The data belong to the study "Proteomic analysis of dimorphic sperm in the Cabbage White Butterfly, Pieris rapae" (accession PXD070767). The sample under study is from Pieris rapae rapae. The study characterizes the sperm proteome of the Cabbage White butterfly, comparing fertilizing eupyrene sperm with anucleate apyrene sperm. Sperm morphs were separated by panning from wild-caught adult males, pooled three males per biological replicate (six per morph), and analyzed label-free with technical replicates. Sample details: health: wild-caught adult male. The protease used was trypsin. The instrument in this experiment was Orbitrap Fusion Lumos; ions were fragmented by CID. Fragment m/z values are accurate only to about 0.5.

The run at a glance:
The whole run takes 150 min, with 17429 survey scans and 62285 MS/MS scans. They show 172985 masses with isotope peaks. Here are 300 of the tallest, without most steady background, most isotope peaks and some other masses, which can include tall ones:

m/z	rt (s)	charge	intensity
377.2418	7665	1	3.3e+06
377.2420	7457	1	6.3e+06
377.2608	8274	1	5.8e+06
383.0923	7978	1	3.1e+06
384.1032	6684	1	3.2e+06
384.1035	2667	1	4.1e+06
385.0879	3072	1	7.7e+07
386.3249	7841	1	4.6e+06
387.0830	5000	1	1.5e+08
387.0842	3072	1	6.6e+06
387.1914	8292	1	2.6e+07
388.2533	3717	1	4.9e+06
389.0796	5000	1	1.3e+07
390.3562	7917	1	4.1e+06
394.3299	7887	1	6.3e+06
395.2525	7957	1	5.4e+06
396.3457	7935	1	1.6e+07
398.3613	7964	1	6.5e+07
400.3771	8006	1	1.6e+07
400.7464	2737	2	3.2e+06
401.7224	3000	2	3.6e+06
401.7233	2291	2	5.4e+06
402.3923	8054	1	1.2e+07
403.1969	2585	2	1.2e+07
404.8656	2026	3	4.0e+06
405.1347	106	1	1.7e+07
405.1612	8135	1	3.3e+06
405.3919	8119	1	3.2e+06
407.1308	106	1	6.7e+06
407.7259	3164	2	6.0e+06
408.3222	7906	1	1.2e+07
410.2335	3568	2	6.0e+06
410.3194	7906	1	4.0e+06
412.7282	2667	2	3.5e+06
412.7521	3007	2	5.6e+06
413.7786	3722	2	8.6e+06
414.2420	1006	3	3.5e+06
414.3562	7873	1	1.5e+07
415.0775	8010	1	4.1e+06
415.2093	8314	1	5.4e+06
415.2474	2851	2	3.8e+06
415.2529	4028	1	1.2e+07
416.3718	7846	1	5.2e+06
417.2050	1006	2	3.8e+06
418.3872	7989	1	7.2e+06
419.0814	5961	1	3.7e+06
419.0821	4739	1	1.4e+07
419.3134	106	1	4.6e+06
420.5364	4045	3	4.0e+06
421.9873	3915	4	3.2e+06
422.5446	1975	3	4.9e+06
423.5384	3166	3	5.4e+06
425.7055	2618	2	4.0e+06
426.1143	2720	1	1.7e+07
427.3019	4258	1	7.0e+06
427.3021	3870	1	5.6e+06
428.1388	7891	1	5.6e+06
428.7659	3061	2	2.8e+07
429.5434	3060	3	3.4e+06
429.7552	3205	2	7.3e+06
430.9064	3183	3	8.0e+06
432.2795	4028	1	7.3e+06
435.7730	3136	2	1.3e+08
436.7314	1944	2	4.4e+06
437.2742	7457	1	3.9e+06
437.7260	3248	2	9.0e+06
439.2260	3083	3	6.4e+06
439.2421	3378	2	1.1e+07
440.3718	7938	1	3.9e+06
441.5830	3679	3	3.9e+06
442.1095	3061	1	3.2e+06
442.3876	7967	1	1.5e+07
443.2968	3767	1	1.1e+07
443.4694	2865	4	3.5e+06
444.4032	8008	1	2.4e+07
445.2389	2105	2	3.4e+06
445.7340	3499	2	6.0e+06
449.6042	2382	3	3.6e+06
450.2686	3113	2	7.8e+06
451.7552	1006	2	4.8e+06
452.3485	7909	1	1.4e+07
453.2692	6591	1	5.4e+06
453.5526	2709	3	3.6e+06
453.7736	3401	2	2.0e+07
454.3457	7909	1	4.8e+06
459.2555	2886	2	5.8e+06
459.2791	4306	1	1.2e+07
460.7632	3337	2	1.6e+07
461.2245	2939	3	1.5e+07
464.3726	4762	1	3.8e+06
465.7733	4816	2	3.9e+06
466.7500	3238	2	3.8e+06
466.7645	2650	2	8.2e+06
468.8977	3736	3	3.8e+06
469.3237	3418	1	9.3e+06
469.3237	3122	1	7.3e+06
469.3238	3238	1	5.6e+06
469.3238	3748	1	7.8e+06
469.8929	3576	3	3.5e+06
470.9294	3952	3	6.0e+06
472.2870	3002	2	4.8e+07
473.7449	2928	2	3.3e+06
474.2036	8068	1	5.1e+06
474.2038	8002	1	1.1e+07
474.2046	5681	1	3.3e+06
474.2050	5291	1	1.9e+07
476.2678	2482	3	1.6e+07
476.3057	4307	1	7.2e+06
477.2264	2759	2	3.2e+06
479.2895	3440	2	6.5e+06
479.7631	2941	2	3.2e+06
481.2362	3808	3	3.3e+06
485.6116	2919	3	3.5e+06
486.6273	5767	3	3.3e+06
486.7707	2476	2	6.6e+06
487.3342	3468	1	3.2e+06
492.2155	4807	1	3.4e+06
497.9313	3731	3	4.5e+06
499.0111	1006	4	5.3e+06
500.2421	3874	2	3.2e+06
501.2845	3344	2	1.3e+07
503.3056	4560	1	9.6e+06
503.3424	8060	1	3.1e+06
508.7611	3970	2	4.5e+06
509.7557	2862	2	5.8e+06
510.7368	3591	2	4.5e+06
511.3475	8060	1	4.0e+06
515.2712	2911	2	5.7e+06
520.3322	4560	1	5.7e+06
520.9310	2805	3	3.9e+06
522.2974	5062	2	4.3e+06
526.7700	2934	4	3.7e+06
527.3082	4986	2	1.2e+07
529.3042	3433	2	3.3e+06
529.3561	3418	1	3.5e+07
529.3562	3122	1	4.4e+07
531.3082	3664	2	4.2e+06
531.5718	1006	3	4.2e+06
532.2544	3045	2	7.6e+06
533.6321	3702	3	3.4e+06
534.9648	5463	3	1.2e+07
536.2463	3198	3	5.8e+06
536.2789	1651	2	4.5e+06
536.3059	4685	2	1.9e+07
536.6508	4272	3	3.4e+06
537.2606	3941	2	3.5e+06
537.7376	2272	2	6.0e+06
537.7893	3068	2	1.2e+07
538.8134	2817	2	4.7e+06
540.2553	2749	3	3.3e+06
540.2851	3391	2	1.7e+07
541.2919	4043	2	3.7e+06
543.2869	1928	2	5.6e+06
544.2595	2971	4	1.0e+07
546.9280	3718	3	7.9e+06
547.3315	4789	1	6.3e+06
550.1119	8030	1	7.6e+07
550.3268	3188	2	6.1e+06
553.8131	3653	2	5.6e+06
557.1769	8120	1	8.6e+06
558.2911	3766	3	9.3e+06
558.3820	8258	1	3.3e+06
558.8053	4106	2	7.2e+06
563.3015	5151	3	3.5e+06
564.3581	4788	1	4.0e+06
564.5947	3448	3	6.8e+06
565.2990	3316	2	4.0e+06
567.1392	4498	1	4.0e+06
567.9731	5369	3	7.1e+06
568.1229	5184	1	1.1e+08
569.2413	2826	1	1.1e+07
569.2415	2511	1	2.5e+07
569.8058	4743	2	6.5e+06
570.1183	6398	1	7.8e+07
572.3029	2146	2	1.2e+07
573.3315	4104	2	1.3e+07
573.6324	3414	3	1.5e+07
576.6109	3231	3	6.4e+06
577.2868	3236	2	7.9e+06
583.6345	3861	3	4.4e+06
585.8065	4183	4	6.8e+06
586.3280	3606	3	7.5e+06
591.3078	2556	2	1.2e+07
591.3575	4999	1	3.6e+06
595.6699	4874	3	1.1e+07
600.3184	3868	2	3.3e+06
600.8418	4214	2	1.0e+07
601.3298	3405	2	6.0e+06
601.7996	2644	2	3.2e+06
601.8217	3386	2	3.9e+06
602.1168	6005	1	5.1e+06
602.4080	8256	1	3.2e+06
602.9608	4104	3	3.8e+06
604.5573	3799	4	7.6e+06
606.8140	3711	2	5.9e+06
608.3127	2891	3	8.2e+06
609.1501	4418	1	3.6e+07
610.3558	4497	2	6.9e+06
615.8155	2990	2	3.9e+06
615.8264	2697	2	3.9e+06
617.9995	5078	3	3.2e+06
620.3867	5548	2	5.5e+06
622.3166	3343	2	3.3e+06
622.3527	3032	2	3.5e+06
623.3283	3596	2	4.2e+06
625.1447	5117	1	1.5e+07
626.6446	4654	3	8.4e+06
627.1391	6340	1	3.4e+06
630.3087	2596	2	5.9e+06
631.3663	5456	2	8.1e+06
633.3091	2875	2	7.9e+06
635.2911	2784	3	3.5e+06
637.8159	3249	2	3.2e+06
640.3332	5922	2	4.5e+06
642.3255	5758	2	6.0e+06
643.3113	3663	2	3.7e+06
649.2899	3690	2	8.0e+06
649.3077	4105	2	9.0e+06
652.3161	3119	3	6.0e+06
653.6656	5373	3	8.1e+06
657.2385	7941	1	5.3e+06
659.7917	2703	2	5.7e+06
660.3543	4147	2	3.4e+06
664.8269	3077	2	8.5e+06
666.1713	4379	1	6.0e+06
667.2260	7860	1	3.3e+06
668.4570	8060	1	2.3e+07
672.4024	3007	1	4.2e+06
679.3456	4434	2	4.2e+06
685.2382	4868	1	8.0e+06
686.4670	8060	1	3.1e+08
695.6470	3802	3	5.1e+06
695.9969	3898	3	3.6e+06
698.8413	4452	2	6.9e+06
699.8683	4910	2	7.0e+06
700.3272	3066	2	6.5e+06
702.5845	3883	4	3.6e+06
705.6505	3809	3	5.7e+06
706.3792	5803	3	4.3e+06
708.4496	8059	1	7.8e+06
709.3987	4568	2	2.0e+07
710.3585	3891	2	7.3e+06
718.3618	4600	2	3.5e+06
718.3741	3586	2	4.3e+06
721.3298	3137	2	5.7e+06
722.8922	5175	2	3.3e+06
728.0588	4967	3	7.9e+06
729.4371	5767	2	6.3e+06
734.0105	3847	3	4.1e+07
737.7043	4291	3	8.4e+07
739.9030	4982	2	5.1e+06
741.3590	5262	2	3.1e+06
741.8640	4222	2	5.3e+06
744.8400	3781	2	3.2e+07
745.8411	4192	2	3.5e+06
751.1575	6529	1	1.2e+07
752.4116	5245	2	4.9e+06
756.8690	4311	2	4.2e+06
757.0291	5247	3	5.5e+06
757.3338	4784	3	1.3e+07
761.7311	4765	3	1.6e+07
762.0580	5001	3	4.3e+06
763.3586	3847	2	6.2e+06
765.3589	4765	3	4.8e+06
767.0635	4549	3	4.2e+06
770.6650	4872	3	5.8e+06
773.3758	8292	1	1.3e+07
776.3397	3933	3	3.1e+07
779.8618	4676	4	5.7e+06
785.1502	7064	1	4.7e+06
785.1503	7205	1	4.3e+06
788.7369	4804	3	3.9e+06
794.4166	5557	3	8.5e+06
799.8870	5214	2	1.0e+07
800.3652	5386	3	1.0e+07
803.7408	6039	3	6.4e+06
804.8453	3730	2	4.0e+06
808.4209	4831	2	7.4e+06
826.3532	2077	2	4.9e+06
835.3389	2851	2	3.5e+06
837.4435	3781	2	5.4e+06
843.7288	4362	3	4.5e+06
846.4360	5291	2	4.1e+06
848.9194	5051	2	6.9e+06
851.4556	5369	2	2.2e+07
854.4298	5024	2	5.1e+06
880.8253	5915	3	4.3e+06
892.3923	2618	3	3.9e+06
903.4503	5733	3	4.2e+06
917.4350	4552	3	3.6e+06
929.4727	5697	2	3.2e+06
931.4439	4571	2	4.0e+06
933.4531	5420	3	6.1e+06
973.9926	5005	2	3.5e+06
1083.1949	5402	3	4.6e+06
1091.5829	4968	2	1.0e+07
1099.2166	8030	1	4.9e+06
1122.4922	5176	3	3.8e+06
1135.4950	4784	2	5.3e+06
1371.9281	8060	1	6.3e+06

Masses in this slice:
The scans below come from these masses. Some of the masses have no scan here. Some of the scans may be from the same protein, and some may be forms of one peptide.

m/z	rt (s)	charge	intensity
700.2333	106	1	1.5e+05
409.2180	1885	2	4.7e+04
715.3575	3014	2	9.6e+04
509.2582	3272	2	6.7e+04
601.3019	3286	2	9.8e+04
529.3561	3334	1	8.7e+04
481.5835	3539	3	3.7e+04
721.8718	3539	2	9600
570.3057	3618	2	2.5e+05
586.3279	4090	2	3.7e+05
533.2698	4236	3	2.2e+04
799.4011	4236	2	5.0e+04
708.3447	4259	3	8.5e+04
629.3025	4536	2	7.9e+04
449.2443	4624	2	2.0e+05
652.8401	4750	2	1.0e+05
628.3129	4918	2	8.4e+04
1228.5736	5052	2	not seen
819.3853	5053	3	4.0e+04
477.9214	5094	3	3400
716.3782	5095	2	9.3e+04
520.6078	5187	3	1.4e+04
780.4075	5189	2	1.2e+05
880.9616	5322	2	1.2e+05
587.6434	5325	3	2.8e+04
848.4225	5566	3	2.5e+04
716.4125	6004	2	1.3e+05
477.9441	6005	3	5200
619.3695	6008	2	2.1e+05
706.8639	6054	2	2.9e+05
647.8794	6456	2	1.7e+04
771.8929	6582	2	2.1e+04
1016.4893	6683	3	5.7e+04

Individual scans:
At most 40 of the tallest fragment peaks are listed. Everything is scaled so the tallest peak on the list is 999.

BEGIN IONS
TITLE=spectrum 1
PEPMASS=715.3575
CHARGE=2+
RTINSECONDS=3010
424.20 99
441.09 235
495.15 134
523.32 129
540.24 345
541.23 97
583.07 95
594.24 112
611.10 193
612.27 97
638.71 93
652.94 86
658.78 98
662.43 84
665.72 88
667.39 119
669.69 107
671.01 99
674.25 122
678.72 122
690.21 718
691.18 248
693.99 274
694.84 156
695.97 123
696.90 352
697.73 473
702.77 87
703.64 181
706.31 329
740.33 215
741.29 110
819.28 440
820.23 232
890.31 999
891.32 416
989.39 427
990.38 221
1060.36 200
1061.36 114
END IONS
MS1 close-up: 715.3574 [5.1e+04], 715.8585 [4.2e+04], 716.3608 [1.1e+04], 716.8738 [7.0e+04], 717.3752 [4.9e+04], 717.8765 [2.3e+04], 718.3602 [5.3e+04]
Annotation: 890.31: y8, 690.21: y6, 819.28: y7, 989.39: y9, 891.32: y8 isotope, 540.24: b6, 706.31: precursor-H2O++, 691.18: y6 isotope, 441.09: b5, 820.23: y7 isotope, 990.38: y9 isotope, 740.33: b8, 1060.36: y10, 495.15: y9++, 1061.36: y10 isotope, 594.24: b7-NH3, 741.29: b8 isotope, 424.20: b5-NH3, 658.78: y13++, 541.23: b6 isotope
Potential peptides:
#1 IGQAAVAEPSAMER | highly likely, 90%
Source protein: DM10 domain-containing protein (PMACD_LOCUS9828, A0A821U4K9, Pieris macdunnoughi)

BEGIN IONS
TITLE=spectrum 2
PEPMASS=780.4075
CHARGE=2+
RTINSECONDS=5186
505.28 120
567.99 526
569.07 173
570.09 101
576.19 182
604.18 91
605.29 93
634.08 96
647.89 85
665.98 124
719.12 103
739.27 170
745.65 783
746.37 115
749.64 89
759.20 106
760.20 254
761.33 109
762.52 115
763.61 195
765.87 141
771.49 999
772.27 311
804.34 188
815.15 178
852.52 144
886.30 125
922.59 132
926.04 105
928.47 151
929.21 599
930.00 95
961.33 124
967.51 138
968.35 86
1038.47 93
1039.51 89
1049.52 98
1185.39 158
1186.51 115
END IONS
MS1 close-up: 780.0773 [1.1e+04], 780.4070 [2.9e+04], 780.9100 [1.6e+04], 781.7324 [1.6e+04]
Annotation: 771.49: precursor-H2O++, 804.34: y8, 576.19: b5-NH3, 739.27: b6-NH3, 1185.39: y11, 967.51: y9, 505.28: b4-NH3, 1186.51: y11 isotope, 1038.47: y10, 604.18: y6, 968.35: y9 isotope
Potential peptides:
#1 QFVFAYSLADGTIK | highly likely, 90%
Source protein: DM10 domain-containing protein (PMACD_LOCUS9828, A0A821U4K9, Pieris macdunnoughi)

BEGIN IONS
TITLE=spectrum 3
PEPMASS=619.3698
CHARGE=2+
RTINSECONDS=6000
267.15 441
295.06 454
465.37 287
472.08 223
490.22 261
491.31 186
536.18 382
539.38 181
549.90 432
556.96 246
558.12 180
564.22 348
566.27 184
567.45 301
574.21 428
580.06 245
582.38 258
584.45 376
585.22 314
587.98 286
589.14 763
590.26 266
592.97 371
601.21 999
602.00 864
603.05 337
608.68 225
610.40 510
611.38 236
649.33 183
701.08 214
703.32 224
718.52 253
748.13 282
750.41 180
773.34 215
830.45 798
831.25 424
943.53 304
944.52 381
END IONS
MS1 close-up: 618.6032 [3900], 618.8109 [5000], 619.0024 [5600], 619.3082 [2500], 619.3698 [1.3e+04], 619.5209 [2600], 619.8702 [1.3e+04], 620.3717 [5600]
Annotation: 830.45: y8, 589.14: y5, 610.40: precursor-H2O++, 295.06: b2, 267.15: a2, 831.25: y8 isotope, 536.18: b5, 944.52: b9, 943.53: y9, 590.26: y5 isotope, 490.22: y4, 773.34: y7, 649.33: b6
Potential peptides:
#1 FFIGAIVPVFK | almost certain, 99%
Source protein: DM10 domain-containing protein (PMACD_LOCUS9828, A0A821U4K9, Pieris macdunnoughi)

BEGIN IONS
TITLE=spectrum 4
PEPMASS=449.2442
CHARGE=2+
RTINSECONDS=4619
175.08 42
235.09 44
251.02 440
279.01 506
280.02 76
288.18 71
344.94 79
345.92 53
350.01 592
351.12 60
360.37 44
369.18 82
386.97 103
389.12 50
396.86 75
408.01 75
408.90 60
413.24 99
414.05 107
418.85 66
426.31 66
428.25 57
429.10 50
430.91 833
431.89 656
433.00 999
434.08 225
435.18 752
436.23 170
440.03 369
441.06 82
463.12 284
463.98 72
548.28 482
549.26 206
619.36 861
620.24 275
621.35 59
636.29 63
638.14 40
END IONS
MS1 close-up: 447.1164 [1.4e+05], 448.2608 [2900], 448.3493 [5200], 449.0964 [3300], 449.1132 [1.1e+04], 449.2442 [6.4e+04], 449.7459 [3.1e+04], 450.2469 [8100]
Annotation: 619.36: y5, 435.18: y3, 350.01: b3, 279.01: b2, 548.28: y4, 251.02: a2, 440.03: precursor-H2O++, 463.12: b4, 620.24: y5 isotope, 549.26: y4 isotope, 436.23: y3 isotope, 463.98: b4 isotope, 288.18: y2, 351.12: b3 isotope, 175.08: y1
Potential peptides:
#1 DYAIFLR | almost certain, 99%
Source protein: Uncharacterized protein (PMACD_LOCUS11214, A0A821V3V9, Pieris macdunnoughi)

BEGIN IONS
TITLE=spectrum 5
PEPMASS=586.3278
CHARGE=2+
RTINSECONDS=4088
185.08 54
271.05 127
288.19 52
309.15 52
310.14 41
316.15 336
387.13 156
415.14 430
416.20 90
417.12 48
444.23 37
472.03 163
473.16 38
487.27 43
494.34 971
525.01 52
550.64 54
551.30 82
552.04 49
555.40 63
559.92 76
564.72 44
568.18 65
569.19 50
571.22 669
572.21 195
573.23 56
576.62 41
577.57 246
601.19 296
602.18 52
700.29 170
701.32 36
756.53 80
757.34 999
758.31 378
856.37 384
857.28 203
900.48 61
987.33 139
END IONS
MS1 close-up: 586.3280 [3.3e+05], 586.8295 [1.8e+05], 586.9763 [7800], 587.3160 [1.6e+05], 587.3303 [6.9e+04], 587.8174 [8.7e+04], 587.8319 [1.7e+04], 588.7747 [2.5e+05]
Annotation: 757.34: y7, 494.34: y9++, 571.22: y5, 415.14: b4, 856.37: y8, 758.31: y7 isotope, 316.15: b3, 601.19: b6, 857.28: y8 isotope, 572.21: y5 isotope, 700.29: y6, 472.03: b5, 387.13: y3, 987.33: y9, 271.05: y2-NH3, 416.20: b4 isotope, 551.30: y10++, 185.08: b2, 602.18: b6 isotope, 473.16: b5 isotope, 444.23: a5, 701.32: y6 isotope
Potential peptides:
#1 ALMVGEPSVLR | almost certain, 99%
Source protein: Uncharacterized protein (PMACD_LOCUS11214, A0A821V3V9, Pieris macdunnoughi)

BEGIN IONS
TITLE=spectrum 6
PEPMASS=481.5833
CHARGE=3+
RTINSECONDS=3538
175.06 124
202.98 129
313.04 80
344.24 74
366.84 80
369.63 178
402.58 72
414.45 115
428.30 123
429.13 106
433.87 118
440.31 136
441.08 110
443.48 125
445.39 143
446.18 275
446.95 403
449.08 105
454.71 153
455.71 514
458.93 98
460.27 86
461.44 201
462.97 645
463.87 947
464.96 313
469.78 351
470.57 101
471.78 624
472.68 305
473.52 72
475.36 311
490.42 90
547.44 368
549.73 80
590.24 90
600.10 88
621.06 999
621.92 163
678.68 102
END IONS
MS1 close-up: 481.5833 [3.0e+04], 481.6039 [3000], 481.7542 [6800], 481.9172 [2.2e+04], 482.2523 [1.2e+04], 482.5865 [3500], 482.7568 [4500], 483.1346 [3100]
Annotation: 621.06: y11++, 463.87: b4, 547.44: y10++, 464.96: b4 isotope, 446.18: b4-H2O or b8++, 369.63: y7++, 440.31: y4, 202.98: b2, 175.06: a2, 433.87: y8++, 414.45: y11+++, 678.68: y12++, 490.42: y9++, 344.24: b6-H2O++
Potential peptides:
#1 SDFNLQGQLHVGK | almost certain, 99%
Source protein: Uncharacterized protein (PMACD_LOCUS11214, A0A821V3V9, Pieris macdunnoughi)

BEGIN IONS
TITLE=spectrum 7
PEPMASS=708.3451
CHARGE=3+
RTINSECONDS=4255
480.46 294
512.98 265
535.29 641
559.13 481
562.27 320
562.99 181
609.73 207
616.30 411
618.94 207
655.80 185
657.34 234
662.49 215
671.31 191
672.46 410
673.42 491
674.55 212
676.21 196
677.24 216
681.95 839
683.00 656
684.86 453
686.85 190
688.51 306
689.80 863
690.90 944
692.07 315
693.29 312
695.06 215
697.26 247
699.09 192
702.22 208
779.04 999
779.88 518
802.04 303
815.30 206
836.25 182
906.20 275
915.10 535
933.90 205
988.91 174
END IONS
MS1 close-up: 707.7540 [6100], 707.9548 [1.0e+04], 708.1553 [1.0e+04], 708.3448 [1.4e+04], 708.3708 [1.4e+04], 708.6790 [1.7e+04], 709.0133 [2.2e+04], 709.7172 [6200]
Annotation: 779.04: y13++, 535.29: y9++, 915.10: y16++, 616.30: y5, 836.25: y14++
Potential peptides:
#1 YMSANPDKFPQEVIDNVR | highly likely, 90%
Source protein: DM10 domain-containing protein (PMACD_LOCUS9828, A0A821U4K9, Pieris macdunnoughi)

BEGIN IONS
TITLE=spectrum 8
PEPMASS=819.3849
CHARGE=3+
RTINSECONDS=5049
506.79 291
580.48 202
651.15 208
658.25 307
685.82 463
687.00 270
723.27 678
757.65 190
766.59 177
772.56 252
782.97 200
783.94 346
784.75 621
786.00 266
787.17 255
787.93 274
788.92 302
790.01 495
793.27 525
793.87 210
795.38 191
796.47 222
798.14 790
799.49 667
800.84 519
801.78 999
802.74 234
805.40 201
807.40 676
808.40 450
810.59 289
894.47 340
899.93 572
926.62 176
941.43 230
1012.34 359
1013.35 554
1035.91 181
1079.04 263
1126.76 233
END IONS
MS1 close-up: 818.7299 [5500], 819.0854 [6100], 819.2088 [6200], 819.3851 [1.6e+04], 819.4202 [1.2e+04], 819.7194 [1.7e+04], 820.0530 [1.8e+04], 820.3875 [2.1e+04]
Annotation: 723.27: b13++, 899.93: y15++, 685.82: y11++, 1012.34: y8, 894.47: b16-H2O++, 658.25: b6, 506.79: y8++, 941.43: y16-H2O++, 651.15: y5, 580.48: y9++, 1035.91: b18++
Potential peptides:
#1 AMLLQTPESDPNFPTYYTPDR | highly likely, 90%
Source protein: DM10 domain-containing protein (PMACD_LOCUS9828, A0A821U4K9, Pieris macdunnoughi)

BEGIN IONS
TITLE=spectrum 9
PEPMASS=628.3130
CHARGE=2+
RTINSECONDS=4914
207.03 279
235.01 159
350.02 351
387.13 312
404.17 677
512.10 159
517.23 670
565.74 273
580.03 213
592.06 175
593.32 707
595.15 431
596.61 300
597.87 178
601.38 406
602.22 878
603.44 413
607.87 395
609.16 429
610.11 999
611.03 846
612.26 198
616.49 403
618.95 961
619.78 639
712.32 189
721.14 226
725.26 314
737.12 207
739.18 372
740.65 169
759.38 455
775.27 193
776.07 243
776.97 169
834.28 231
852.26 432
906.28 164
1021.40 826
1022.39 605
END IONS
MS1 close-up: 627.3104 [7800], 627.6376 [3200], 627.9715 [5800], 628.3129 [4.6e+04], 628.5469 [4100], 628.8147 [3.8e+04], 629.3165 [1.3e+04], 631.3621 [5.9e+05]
Annotation: 618.95: precursor-H2O++, 1021.40: y8, 404.17: y3, 517.23: y4, 1022.39: y8 isotope, 759.38: y6, 852.26: b7, 739.18: b6, 350.02: b3, 207.03: a2, 834.28: b7-H2O, 721.14: b6-H2O, 906.28: y7, 235.01: b2
Potential peptides:
#1 SFDFELLQEK | about even, 50%
#2 SFDFEILQEK | about even, 50%
I/L variants: identical fragment masses.
Source protein: Cilia- and flagella-associated protein 157 (PMACD_LOCUS7172, A0A821SBK4, Pieris macdunnoughi)

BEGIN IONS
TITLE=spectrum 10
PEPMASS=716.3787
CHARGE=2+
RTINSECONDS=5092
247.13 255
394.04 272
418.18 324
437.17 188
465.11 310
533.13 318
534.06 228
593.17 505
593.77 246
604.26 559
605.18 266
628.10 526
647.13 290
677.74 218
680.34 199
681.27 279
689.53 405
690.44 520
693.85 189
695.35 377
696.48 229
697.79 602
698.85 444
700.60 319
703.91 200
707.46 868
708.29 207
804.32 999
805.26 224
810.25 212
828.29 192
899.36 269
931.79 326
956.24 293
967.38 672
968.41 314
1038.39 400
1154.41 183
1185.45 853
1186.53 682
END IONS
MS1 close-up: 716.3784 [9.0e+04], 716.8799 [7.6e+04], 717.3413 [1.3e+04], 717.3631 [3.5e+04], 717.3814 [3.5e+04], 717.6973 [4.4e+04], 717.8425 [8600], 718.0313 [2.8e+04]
Against scan 2, this peptide measures about 128.06 Da lighter. Shared peaks include scan 2's y6, y8, y9, y10 and y11.
Annotation: 804.32: y8, 707.46: precursor-H2O++, 1185.45: y11, 1186.53: y11 isotope, 967.38: y9, 604.26: y6, 628.10: b5, 593.17: y11++, 1038.39: y10, 418.18: y4, 533.13: y5, 968.41: y9 isotope, 465.11: b4, 394.04: b3, 899.36: b8, 605.18: y6 isotope, 247.13: b2, 805.26: y8 isotope, 810.25: b7-H2O, 828.29: b7, 437.17: a4, 1154.41: b11-H2O
Potential peptides:
#1 FVFAYSLADGTIK | almost certain, 99%
Source protein: DM10 domain-containing protein (PMACD_LOCUS9828, A0A821U4K9, Pieris macdunnoughi)

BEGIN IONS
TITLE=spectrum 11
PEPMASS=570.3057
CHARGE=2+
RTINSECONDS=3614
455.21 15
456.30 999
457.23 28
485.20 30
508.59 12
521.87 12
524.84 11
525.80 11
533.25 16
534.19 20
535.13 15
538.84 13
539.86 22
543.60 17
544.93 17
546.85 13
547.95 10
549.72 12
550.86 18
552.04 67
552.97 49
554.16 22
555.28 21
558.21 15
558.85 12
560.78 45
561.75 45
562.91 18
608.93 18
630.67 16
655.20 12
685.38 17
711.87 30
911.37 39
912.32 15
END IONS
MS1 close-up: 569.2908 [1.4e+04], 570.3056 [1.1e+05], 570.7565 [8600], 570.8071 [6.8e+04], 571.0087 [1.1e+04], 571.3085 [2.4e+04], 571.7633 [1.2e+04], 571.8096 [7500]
Annotation: 456.30: y9++, 911.37: y9, 485.20: y5, 912.32: y9 isotope
Potential peptides:
#1 DIPEISPAAAR | highly likely, 85%
#2 something unlisted | less likely, 15%
Source protein: DM10 domain-containing protein (PMACD_LOCUS9828, A0A821U4K9, Pieris macdunnoughi)

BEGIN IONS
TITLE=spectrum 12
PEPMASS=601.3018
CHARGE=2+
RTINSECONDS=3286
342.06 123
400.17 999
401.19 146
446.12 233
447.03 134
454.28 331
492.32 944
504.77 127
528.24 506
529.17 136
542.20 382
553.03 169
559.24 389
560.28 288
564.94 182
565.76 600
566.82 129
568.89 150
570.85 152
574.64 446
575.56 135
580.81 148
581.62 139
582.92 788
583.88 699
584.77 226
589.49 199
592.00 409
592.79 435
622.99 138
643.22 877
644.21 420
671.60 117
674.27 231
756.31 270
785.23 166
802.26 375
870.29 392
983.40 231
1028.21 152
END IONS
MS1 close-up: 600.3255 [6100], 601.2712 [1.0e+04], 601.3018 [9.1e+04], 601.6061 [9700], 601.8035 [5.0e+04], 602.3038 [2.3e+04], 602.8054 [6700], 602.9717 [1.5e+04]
Annotation: 400.17: y3, 492.32: y8++, 643.22: y5, 528.24: y4, 644.21: y5 isotope, 592.00: precursor-H2O++, 870.29: y7, 559.24: b5, 542.20: b5-NH3, 802.26: b7, 756.31: y6, 446.12: b4, 674.27: b6, 983.40: y8, 785.23: b7-NH3, 401.19: y3 isotope, 529.17: y4 isotope
Potential peptides:
#1 SMLNIDQPQR | almost certain, 99%
Source protein: DM10 domain-containing protein (PMACD_LOCUS9828, A0A821U4K9, Pieris macdunnoughi)

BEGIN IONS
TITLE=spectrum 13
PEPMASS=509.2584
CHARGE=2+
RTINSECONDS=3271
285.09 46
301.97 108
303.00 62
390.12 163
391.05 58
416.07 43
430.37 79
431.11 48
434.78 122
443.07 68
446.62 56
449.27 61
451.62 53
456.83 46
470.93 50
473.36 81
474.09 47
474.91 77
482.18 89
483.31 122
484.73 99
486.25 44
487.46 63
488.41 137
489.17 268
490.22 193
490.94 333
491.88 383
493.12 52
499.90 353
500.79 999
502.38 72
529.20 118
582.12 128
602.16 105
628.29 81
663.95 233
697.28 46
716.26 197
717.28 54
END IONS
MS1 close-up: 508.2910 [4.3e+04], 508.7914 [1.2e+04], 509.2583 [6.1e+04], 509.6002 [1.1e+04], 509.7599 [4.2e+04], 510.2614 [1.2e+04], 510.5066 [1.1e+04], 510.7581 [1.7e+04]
Annotation: 499.90: precursor-H2O++, 489.17: y5, 716.26: y8, 390.12: y4, 529.20: b5, 301.97: b2, 602.16: y6, 628.29: b6, 391.05: y4 isotope, 717.28: y8 isotope, 697.28: b7-H2O, 416.07: b4
Potential peptides:
#1 WDGGIVSAGR | almost certain, 99%
Source protein: Farnesoic acid O-methyl transferase domain-containing protein (PIBRA_LOCUS5764, A0A9P0THP6, Pieris brassicae)

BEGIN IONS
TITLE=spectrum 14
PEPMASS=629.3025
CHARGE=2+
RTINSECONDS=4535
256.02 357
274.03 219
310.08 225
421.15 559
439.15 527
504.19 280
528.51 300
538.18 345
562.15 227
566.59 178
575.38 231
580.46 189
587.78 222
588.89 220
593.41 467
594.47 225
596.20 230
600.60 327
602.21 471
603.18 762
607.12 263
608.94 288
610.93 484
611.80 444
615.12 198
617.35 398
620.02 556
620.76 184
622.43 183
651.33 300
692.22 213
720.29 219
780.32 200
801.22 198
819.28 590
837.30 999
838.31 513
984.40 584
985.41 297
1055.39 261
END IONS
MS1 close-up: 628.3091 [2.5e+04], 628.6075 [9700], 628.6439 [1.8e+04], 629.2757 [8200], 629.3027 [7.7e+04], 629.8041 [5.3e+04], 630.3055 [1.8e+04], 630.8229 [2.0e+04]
Annotation: 837.30: y7, 819.28: b8, 984.40: y8, 421.15: b4, 620.02: precursor-H2O++, 439.15: y3, 838.31: y7 isotope, 256.02: b3-H2O, 538.18: y4, 528.51: y9++, 651.33: y5, 985.41: y8 isotope, 607.12: b6, 1055.39: y9, 310.08: y2, 274.03: b3, 720.29: b7, 692.22: a7, 780.32: y6, 801.22: b8-H2O
Potential peptides:
#1 DSAFGELVEYK | almost certain, 99%
Source protein: DM10 domain-containing protein (PMACD_LOCUS9828, A0A821U4K9, Pieris macdunnoughi)

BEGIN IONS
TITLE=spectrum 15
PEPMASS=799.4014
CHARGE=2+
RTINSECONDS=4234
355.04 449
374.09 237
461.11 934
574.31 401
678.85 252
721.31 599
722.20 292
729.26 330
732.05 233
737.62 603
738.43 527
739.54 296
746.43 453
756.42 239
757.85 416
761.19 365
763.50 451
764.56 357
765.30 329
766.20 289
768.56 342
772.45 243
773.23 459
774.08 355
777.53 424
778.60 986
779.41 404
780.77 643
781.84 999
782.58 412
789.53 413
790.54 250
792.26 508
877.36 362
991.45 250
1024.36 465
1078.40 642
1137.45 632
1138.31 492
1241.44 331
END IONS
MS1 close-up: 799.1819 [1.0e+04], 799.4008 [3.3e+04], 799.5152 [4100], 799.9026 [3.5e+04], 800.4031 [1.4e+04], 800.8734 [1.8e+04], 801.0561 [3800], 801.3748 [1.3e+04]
Annotation: 461.11: y4, 1078.40: y10, 1137.45: b10, 721.31: y6, 792.26: y7, 1138.31: b10 isotope, 1024.36: b9, 574.31: y5, 877.36: b8, 1241.44: y11, 722.20: y6 isotope, 991.45: y9, 374.09: y3
Potential peptides:
#1 DLQYSQAAFISQAR | almost certain, 99%
Source protein: Cilia- and flagella-associated protein 157 (PMACD_LOCUS7172, A0A821SBK4, Pieris macdunnoughi)

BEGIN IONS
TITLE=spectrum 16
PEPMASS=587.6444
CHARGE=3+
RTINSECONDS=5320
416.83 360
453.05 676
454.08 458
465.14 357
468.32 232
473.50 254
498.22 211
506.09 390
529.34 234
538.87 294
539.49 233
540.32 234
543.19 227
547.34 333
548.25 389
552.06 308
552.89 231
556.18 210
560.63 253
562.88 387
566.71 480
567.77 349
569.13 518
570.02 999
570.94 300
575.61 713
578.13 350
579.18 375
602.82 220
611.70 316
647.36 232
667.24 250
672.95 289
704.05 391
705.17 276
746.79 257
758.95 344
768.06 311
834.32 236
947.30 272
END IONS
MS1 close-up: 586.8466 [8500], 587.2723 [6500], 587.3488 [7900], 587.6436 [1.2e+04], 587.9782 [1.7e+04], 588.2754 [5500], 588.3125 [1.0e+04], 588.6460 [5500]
Annotation: 704.05: y6, 416.83: y3 or y7++, 465.14: b8++, 547.34: y9++, 611.70: y10++, 768.06: y13++, 672.95: b12++, 667.24: b6, 529.34: b9++, 647.36: y11++
Potential peptides:
#1 LLQLAQDFQDATELR | highly likely, 90%
Source protein: Cilia- and flagella-associated protein 157 (PMACD_LOCUS7172, A0A821SBK4, Pieris macdunnoughi)

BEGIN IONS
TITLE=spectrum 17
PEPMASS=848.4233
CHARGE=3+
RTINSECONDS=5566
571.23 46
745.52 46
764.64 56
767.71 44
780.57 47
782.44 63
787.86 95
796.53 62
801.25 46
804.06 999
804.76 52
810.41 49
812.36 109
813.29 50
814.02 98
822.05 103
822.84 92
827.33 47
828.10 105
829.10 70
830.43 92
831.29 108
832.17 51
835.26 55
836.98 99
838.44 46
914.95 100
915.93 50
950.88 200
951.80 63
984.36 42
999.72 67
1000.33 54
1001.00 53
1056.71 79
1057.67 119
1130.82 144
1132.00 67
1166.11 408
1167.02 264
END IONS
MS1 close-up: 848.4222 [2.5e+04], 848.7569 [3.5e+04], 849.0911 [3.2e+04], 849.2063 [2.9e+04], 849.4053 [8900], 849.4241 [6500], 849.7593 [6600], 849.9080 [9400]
Annotation: 1166.11: y20++, 950.88: y16++, 1130.82: y19++, 822.05: y14++, 914.95: y15++, 764.64: y13++, 984.36: y8
Potential peptides:
#1 VLAFNVAWDNRDSAFGELVEYK | almost certain, 99%
Source protein: DM10 domain-containing protein (PMACD_LOCUS9828, A0A821U4K9, Pieris macdunnoughi)

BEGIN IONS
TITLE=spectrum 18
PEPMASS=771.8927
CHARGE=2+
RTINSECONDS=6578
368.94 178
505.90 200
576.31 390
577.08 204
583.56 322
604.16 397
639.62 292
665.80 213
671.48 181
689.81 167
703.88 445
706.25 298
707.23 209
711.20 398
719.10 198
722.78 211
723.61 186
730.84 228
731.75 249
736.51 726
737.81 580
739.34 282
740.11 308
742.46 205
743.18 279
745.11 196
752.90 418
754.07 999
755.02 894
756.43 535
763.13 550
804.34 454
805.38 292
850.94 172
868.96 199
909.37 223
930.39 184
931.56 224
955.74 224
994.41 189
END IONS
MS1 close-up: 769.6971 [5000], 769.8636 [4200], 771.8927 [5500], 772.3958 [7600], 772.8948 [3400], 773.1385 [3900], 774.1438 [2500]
Against scan 10, the neutral mass is about 111.03 Da heavier. Recurring here: scan 10's y6 and y8. Moved by the same mass: that scan's b4 to 576.31 (b5 here), b5 to 739.34 (b6 here).
Annotation: 763.13: precursor-H2O++, 804.34: y8, 604.16: y6, 576.31: b5, 805.38: y8 isotope, 739.34: b6
Potential peptides:
#1 (-17.03)-QFVFAYSLADGTIK | about even, 60%
#2 something unlisted | about even, 40%
Source protein: DM10 domain-containing protein (PMACD_LOCUS9828, A0A821U4K9, Pieris macdunnoughi), if the peptide is right

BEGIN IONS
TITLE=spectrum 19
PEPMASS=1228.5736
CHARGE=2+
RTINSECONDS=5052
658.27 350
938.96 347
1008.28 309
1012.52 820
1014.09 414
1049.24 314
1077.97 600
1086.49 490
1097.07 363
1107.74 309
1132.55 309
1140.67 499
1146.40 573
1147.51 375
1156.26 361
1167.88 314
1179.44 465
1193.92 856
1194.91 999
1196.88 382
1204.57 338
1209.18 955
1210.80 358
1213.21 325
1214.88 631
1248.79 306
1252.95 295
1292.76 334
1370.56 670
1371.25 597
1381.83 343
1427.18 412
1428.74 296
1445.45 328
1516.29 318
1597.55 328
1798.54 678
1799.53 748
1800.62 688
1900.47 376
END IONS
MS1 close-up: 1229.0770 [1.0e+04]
Annotation: 1012.52: y8, 1799.53: y15 isotope, 1798.54: y15, 1370.56: y11, 1086.49: b10, 658.27: b6
Potential peptides:
#1 AMLLQTPESDPNFPTYYTPDR | about even, 60%
#2 something unlisted | about even, 40%
Source protein: DM10 domain-containing protein (PMACD_LOCUS9828, A0A821U4K9, Pieris macdunnoughi), if the peptide is right

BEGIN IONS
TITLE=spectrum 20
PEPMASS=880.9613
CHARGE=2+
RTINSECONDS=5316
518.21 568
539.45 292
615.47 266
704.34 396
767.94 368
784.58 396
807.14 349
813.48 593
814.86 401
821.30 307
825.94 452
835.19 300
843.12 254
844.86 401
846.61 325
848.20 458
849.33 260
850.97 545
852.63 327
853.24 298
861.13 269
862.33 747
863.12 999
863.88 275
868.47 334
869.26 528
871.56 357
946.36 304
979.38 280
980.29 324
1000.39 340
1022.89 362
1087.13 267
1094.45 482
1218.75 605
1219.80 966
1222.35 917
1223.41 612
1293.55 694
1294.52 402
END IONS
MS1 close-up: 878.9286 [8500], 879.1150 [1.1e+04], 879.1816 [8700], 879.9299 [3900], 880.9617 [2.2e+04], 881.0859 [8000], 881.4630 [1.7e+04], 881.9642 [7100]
Annotation: 1293.55: y11, 518.21: y4, 1094.45: y9, 1294.52: y11 isotope, 704.34: y6, 767.94: y13++, 539.45: b5, 979.38: y8
Potential peptides:
#1 LLQLAQDFQDATELR | almost certain, 99%
Source protein: Cilia- and flagella-associated protein 157 (PMACD_LOCUS7172, A0A821SBK4, Pieris macdunnoughi)

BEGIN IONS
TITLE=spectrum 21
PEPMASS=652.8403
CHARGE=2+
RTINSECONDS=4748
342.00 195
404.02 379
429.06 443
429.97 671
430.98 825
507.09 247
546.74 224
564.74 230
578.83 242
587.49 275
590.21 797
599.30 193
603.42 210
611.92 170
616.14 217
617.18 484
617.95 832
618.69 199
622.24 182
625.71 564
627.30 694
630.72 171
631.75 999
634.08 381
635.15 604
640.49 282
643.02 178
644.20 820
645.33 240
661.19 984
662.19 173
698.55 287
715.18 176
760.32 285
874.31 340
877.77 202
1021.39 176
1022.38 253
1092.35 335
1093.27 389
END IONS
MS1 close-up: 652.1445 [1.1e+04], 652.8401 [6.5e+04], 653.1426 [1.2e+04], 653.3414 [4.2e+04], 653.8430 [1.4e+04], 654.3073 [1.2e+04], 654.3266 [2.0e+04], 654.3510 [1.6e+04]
Annotation: 661.19: y5, 590.21: y4, 404.02: y3, 874.31: y7, 1092.35: y9, 760.32: y6, 546.74: y9++, 603.42: y10++, 1021.39: y8, 715.18: b7, 662.19: y5 isotope
Potential peptides:
#1 VLAFNVAWDNR | almost certain, 99%
Source protein: DM10 domain-containing protein (PMACD_LOCUS9828, A0A821U4K9, Pieris macdunnoughi)

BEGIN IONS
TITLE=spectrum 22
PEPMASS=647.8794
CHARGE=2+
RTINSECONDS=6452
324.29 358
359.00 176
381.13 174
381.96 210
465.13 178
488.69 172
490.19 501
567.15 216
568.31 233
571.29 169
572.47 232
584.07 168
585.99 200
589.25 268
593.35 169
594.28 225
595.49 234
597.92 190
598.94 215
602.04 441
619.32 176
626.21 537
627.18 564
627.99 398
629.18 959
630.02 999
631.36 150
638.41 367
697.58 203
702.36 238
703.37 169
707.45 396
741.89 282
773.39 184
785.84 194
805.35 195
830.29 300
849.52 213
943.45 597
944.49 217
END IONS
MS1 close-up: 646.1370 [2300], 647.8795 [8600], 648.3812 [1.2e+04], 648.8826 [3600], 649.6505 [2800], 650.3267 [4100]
Compared with scan 3, the neutral mass is about 57.02 Da heavier. Shared peaks include that scan's y4, y5, y7, y8 and y9. Moved by the same mass: that scan's b5 to 593.35.
Annotation: 943.45: y9, 490.19: y4, 830.29: y8, 589.25: y5, 702.36: y6, 944.49: y9 isotope, 805.35: b7, 773.39: y7, 465.13: b3, 593.35: b5
Potential peptides:
#1 (+57.02)-FFIGAIVPVFK | more likely than not, 70%
#2 something unlisted | less likely, 30%
Source protein: DM10 domain-containing protein (PMACD_LOCUS9828, A0A821U4K9, Pieris macdunnoughi), if the peptide is right

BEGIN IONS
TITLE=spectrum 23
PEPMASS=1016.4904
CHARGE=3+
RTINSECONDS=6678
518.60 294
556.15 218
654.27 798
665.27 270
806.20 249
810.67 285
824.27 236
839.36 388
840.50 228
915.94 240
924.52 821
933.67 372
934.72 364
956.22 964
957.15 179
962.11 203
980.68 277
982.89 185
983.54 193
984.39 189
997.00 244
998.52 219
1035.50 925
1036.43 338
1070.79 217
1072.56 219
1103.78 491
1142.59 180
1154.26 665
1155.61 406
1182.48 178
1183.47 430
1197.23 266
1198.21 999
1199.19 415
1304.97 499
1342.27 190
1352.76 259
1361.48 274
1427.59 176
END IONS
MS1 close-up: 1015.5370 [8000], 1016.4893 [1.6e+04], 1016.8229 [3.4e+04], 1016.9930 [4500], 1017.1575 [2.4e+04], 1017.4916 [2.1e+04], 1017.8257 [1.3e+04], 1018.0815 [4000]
Annotation: 1035.50: y10, 924.52: b16-H2O++, 654.27: b6, 1154.26: y20++, 1103.78: y19++, 839.36: y8, 933.67: b16++, 1036.43: y10 isotope, 810.67: y14++, 1361.48: y24++, 665.27: y6, 824.27: b8-H2O, 840.50: y8 isotope, 1072.56: b10, 1182.48: y11, 1427.59: b13
Potential peptides:
#1 (+42.01)-ANVLDVSTDDNLQYQFFPVSSGSVQFK | highly likely, 90%
Source protein: Farnesoic acid O-methyl transferase domain-containing protein (PIBRA_LOCUS5764, A0A9P0THP6, Pieris brassicae)

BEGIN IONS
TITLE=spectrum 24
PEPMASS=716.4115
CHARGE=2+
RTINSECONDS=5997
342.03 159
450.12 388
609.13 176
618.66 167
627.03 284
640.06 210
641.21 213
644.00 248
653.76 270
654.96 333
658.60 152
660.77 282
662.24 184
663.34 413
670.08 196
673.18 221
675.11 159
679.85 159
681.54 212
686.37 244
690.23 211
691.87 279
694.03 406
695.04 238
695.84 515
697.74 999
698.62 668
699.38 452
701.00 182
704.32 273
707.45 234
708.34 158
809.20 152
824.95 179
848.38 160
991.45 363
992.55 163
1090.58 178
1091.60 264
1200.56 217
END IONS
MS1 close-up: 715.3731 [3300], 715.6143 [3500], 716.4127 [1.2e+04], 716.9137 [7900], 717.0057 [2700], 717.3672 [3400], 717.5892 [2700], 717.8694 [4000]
Annotation: 991.45: y9, 627.03: b6, 704.32: y6, 707.45: precursor-H2O++, 1200.56: b11, 1090.58: y10, 609.13: b6-H2O, 992.55: y9 isotope, 342.03: b3, 809.20: b8-H2O
Potential peptides:
#1 DLIVGETVFILGR | almost certain, 98%
Source protein: DM10 domain-containing protein (PMACD_LOCUS9828, A0A821U4K9, Pieris macdunnoughi)

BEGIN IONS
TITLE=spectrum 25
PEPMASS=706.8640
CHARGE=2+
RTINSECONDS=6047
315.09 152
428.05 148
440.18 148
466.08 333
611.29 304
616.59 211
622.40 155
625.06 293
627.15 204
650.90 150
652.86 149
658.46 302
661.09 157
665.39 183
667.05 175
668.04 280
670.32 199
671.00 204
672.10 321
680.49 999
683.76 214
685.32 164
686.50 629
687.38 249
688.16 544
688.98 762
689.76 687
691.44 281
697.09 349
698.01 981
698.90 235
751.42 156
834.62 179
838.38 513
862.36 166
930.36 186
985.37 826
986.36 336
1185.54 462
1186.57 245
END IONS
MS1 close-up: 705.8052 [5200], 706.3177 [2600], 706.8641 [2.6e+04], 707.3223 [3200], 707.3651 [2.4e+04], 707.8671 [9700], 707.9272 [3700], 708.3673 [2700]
Annotation: 698.01: precursor-H2O++, 985.37: y8, 838.38: y7, 1185.54: y10, 986.36: y8 isotope, 466.08: y4, 1186.57: y10 isotope, 930.36: b8-NH3, 685.32: b6-H2O, 315.09: b3, 428.05: b4
Potential peptides:
#1 LNSLFQMLDGFK | almost certain, 99%
Source protein: Uncharacterized protein (PMACD_LOCUS11214, A0A821V3V9, Pieris macdunnoughi)

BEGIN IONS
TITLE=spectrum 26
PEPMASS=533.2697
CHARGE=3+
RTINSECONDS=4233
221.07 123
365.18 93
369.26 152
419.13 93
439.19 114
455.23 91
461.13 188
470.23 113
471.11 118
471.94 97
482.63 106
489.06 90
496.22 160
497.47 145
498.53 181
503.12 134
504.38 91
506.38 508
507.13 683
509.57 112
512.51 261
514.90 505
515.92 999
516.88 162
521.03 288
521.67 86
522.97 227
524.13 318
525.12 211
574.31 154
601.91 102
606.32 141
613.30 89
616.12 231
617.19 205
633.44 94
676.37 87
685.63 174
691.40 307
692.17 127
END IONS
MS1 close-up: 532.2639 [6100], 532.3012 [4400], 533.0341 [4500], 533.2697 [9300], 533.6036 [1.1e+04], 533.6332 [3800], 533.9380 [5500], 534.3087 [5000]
Annotation: 461.13: y4, 685.63: y12++, 496.22: y9++, 574.31: y5, 439.19: b8++
Potential peptides:
#1 DLQYSQAAFISQAR | highly likely, 90%
Source protein: Cilia- and flagella-associated protein 157 (PMACD_LOCUS7172, A0A821SBK4, Pieris macdunnoughi)

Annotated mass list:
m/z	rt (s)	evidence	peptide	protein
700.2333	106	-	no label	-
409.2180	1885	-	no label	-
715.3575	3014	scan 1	IGQAAVAEPSAMER	DM10 domain-containing protein (A0A821U4K9)
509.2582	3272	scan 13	WDGGIVSAGR	Farnesoic acid O-methyl transferase domain-containing protein (A0A9P0THP6)
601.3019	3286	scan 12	SMLNIDQPQR	DM10 domain-containing protein (A0A821U4K9)
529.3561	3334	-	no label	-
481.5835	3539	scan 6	SDFNLQGQLHVGK	Uncharacterized protein (A0A821V3V9)
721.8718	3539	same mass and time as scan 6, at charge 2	SDFNLQGQLHVGK	Uncharacterized protein (A0A821V3V9)
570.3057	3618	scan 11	DIPEISPAAAR	DM10 domain-containing protein (A0A821U4K9)
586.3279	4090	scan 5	ALMVGEPSVLR	Uncharacterized protein (A0A821V3V9)
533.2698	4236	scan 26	DLQYSQAAFISQAR	Cilia- and flagella-associated protein 157 (A0A821SBK4)
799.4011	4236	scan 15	DLQYSQAAFISQAR	Cilia- and flagella-associated protein 157 (A0A821SBK4)
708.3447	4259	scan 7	YMSANPDKFPQEVIDNVR	DM10 domain-containing protein (A0A821U4K9)
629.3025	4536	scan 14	DSAFGELVEYK	DM10 domain-containing protein (A0A821U4K9)
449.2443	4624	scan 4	DYAIFLR	Uncharacterized protein (A0A821V3V9)
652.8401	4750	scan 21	VLAFNVAWDNR	DM10 domain-containing protein (A0A821U4K9)
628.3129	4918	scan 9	SFDFELLQEK (I or L uncertain)	Cilia- and flagella-associated protein 157 (A0A821SBK4)
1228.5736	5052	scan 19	AMLLQTPESDPNFPTYYTPDR (uncertain)	DM10 domain-containing protein (A0A821U4K9), if the peptide is right
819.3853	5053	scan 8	AMLLQTPESDPNFPTYYTPDR	DM10 domain-containing protein (A0A821U4K9)
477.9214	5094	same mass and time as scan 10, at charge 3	FVFAYSLADGTIK	DM10 domain-containing protein (A0A821U4K9)
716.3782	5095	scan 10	FVFAYSLADGTIK	DM10 domain-containing protein (A0A821U4K9)
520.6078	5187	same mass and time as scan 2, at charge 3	QFVFAYSLADGTIK	DM10 domain-containing protein (A0A821U4K9)
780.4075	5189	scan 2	QFVFAYSLADGTIK	DM10 domain-containing protein (A0A821U4K9)
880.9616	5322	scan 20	LLQLAQDFQDATELR	Cilia- and flagella-associated protein 157 (A0A821SBK4)
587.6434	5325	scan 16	LLQLAQDFQDATELR	Cilia- and flagella-associated protein 157 (A0A821SBK4)
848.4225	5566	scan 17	VLAFNVAWDNRDSAFGELVEYK	DM10 domain-containing protein (A0A821U4K9)
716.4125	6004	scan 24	DLIVGETVFILGR	DM10 domain-containing protein (A0A821U4K9)
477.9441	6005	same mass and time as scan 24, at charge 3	DLIVGETVFILGR	DM10 domain-containing protein (A0A821U4K9)
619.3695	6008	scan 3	FFIGAIVPVFK	DM10 domain-containing protein (A0A821U4K9)
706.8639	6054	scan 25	LNSLFQMLDGFK	Uncharacterized protein (A0A821V3V9)
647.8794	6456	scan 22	(+57.02)-FFIGAIVPVFK (uncertain)	DM10 domain-containing protein (A0A821U4K9), if the peptide is right
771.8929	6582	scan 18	(-17.03)-QFVFAYSLADGTIK (uncertain)	DM10 domain-containing protein (A0A821U4K9), if the peptide is right
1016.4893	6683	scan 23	(+42.01)-ANVLDVSTDDNLQYQFFPVSSGSVQFK	Farnesoic acid O-methyl transferase domain-containing protein (A0A9P0THP6)

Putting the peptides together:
- Scans 1, 2, 3, 7, 8, 10, 11, 12, 14, 17, 21 and 24: 12 peptides of DM10 domain-containing protein (PMACD_LOCUS9828, A0A821U4K9, Pieris macdunnoughi). These scans cover residues 61-82, 147-159, 176-185, 256-269, 288-319, 334-351, 383-396 and 574-584 of its 638 residues. Scans 18, 19 and 22 may belong here too.
- Scans 4, 5, 6 and 25: 4 peptides of Uncharacterized protein (PMACD_LOCUS11214, A0A821V3V9, Pieris macdunnoughi). These scans cover residues 20-51 and 135-145 of its 149 residues.
- Scans 9, 15, 16, 20 and 26: 3 peptides of Cilia- and flagella-associated protein 157 (PMACD_LOCUS7172, A0A821SBK4, Pieris macdunnoughi). These scans cover residues 194-208, 297-306 and 536-549 of its 624 residues.
- Scans 13 and 23: 2 peptides of Farnesoic acid O-methyl transferase domain-containing protein (PIBRA_LOCUS5764, A0A9P0THP6, Pieris brassicae). These scans cover residues 2-28 and 94-103 of its 454 residues.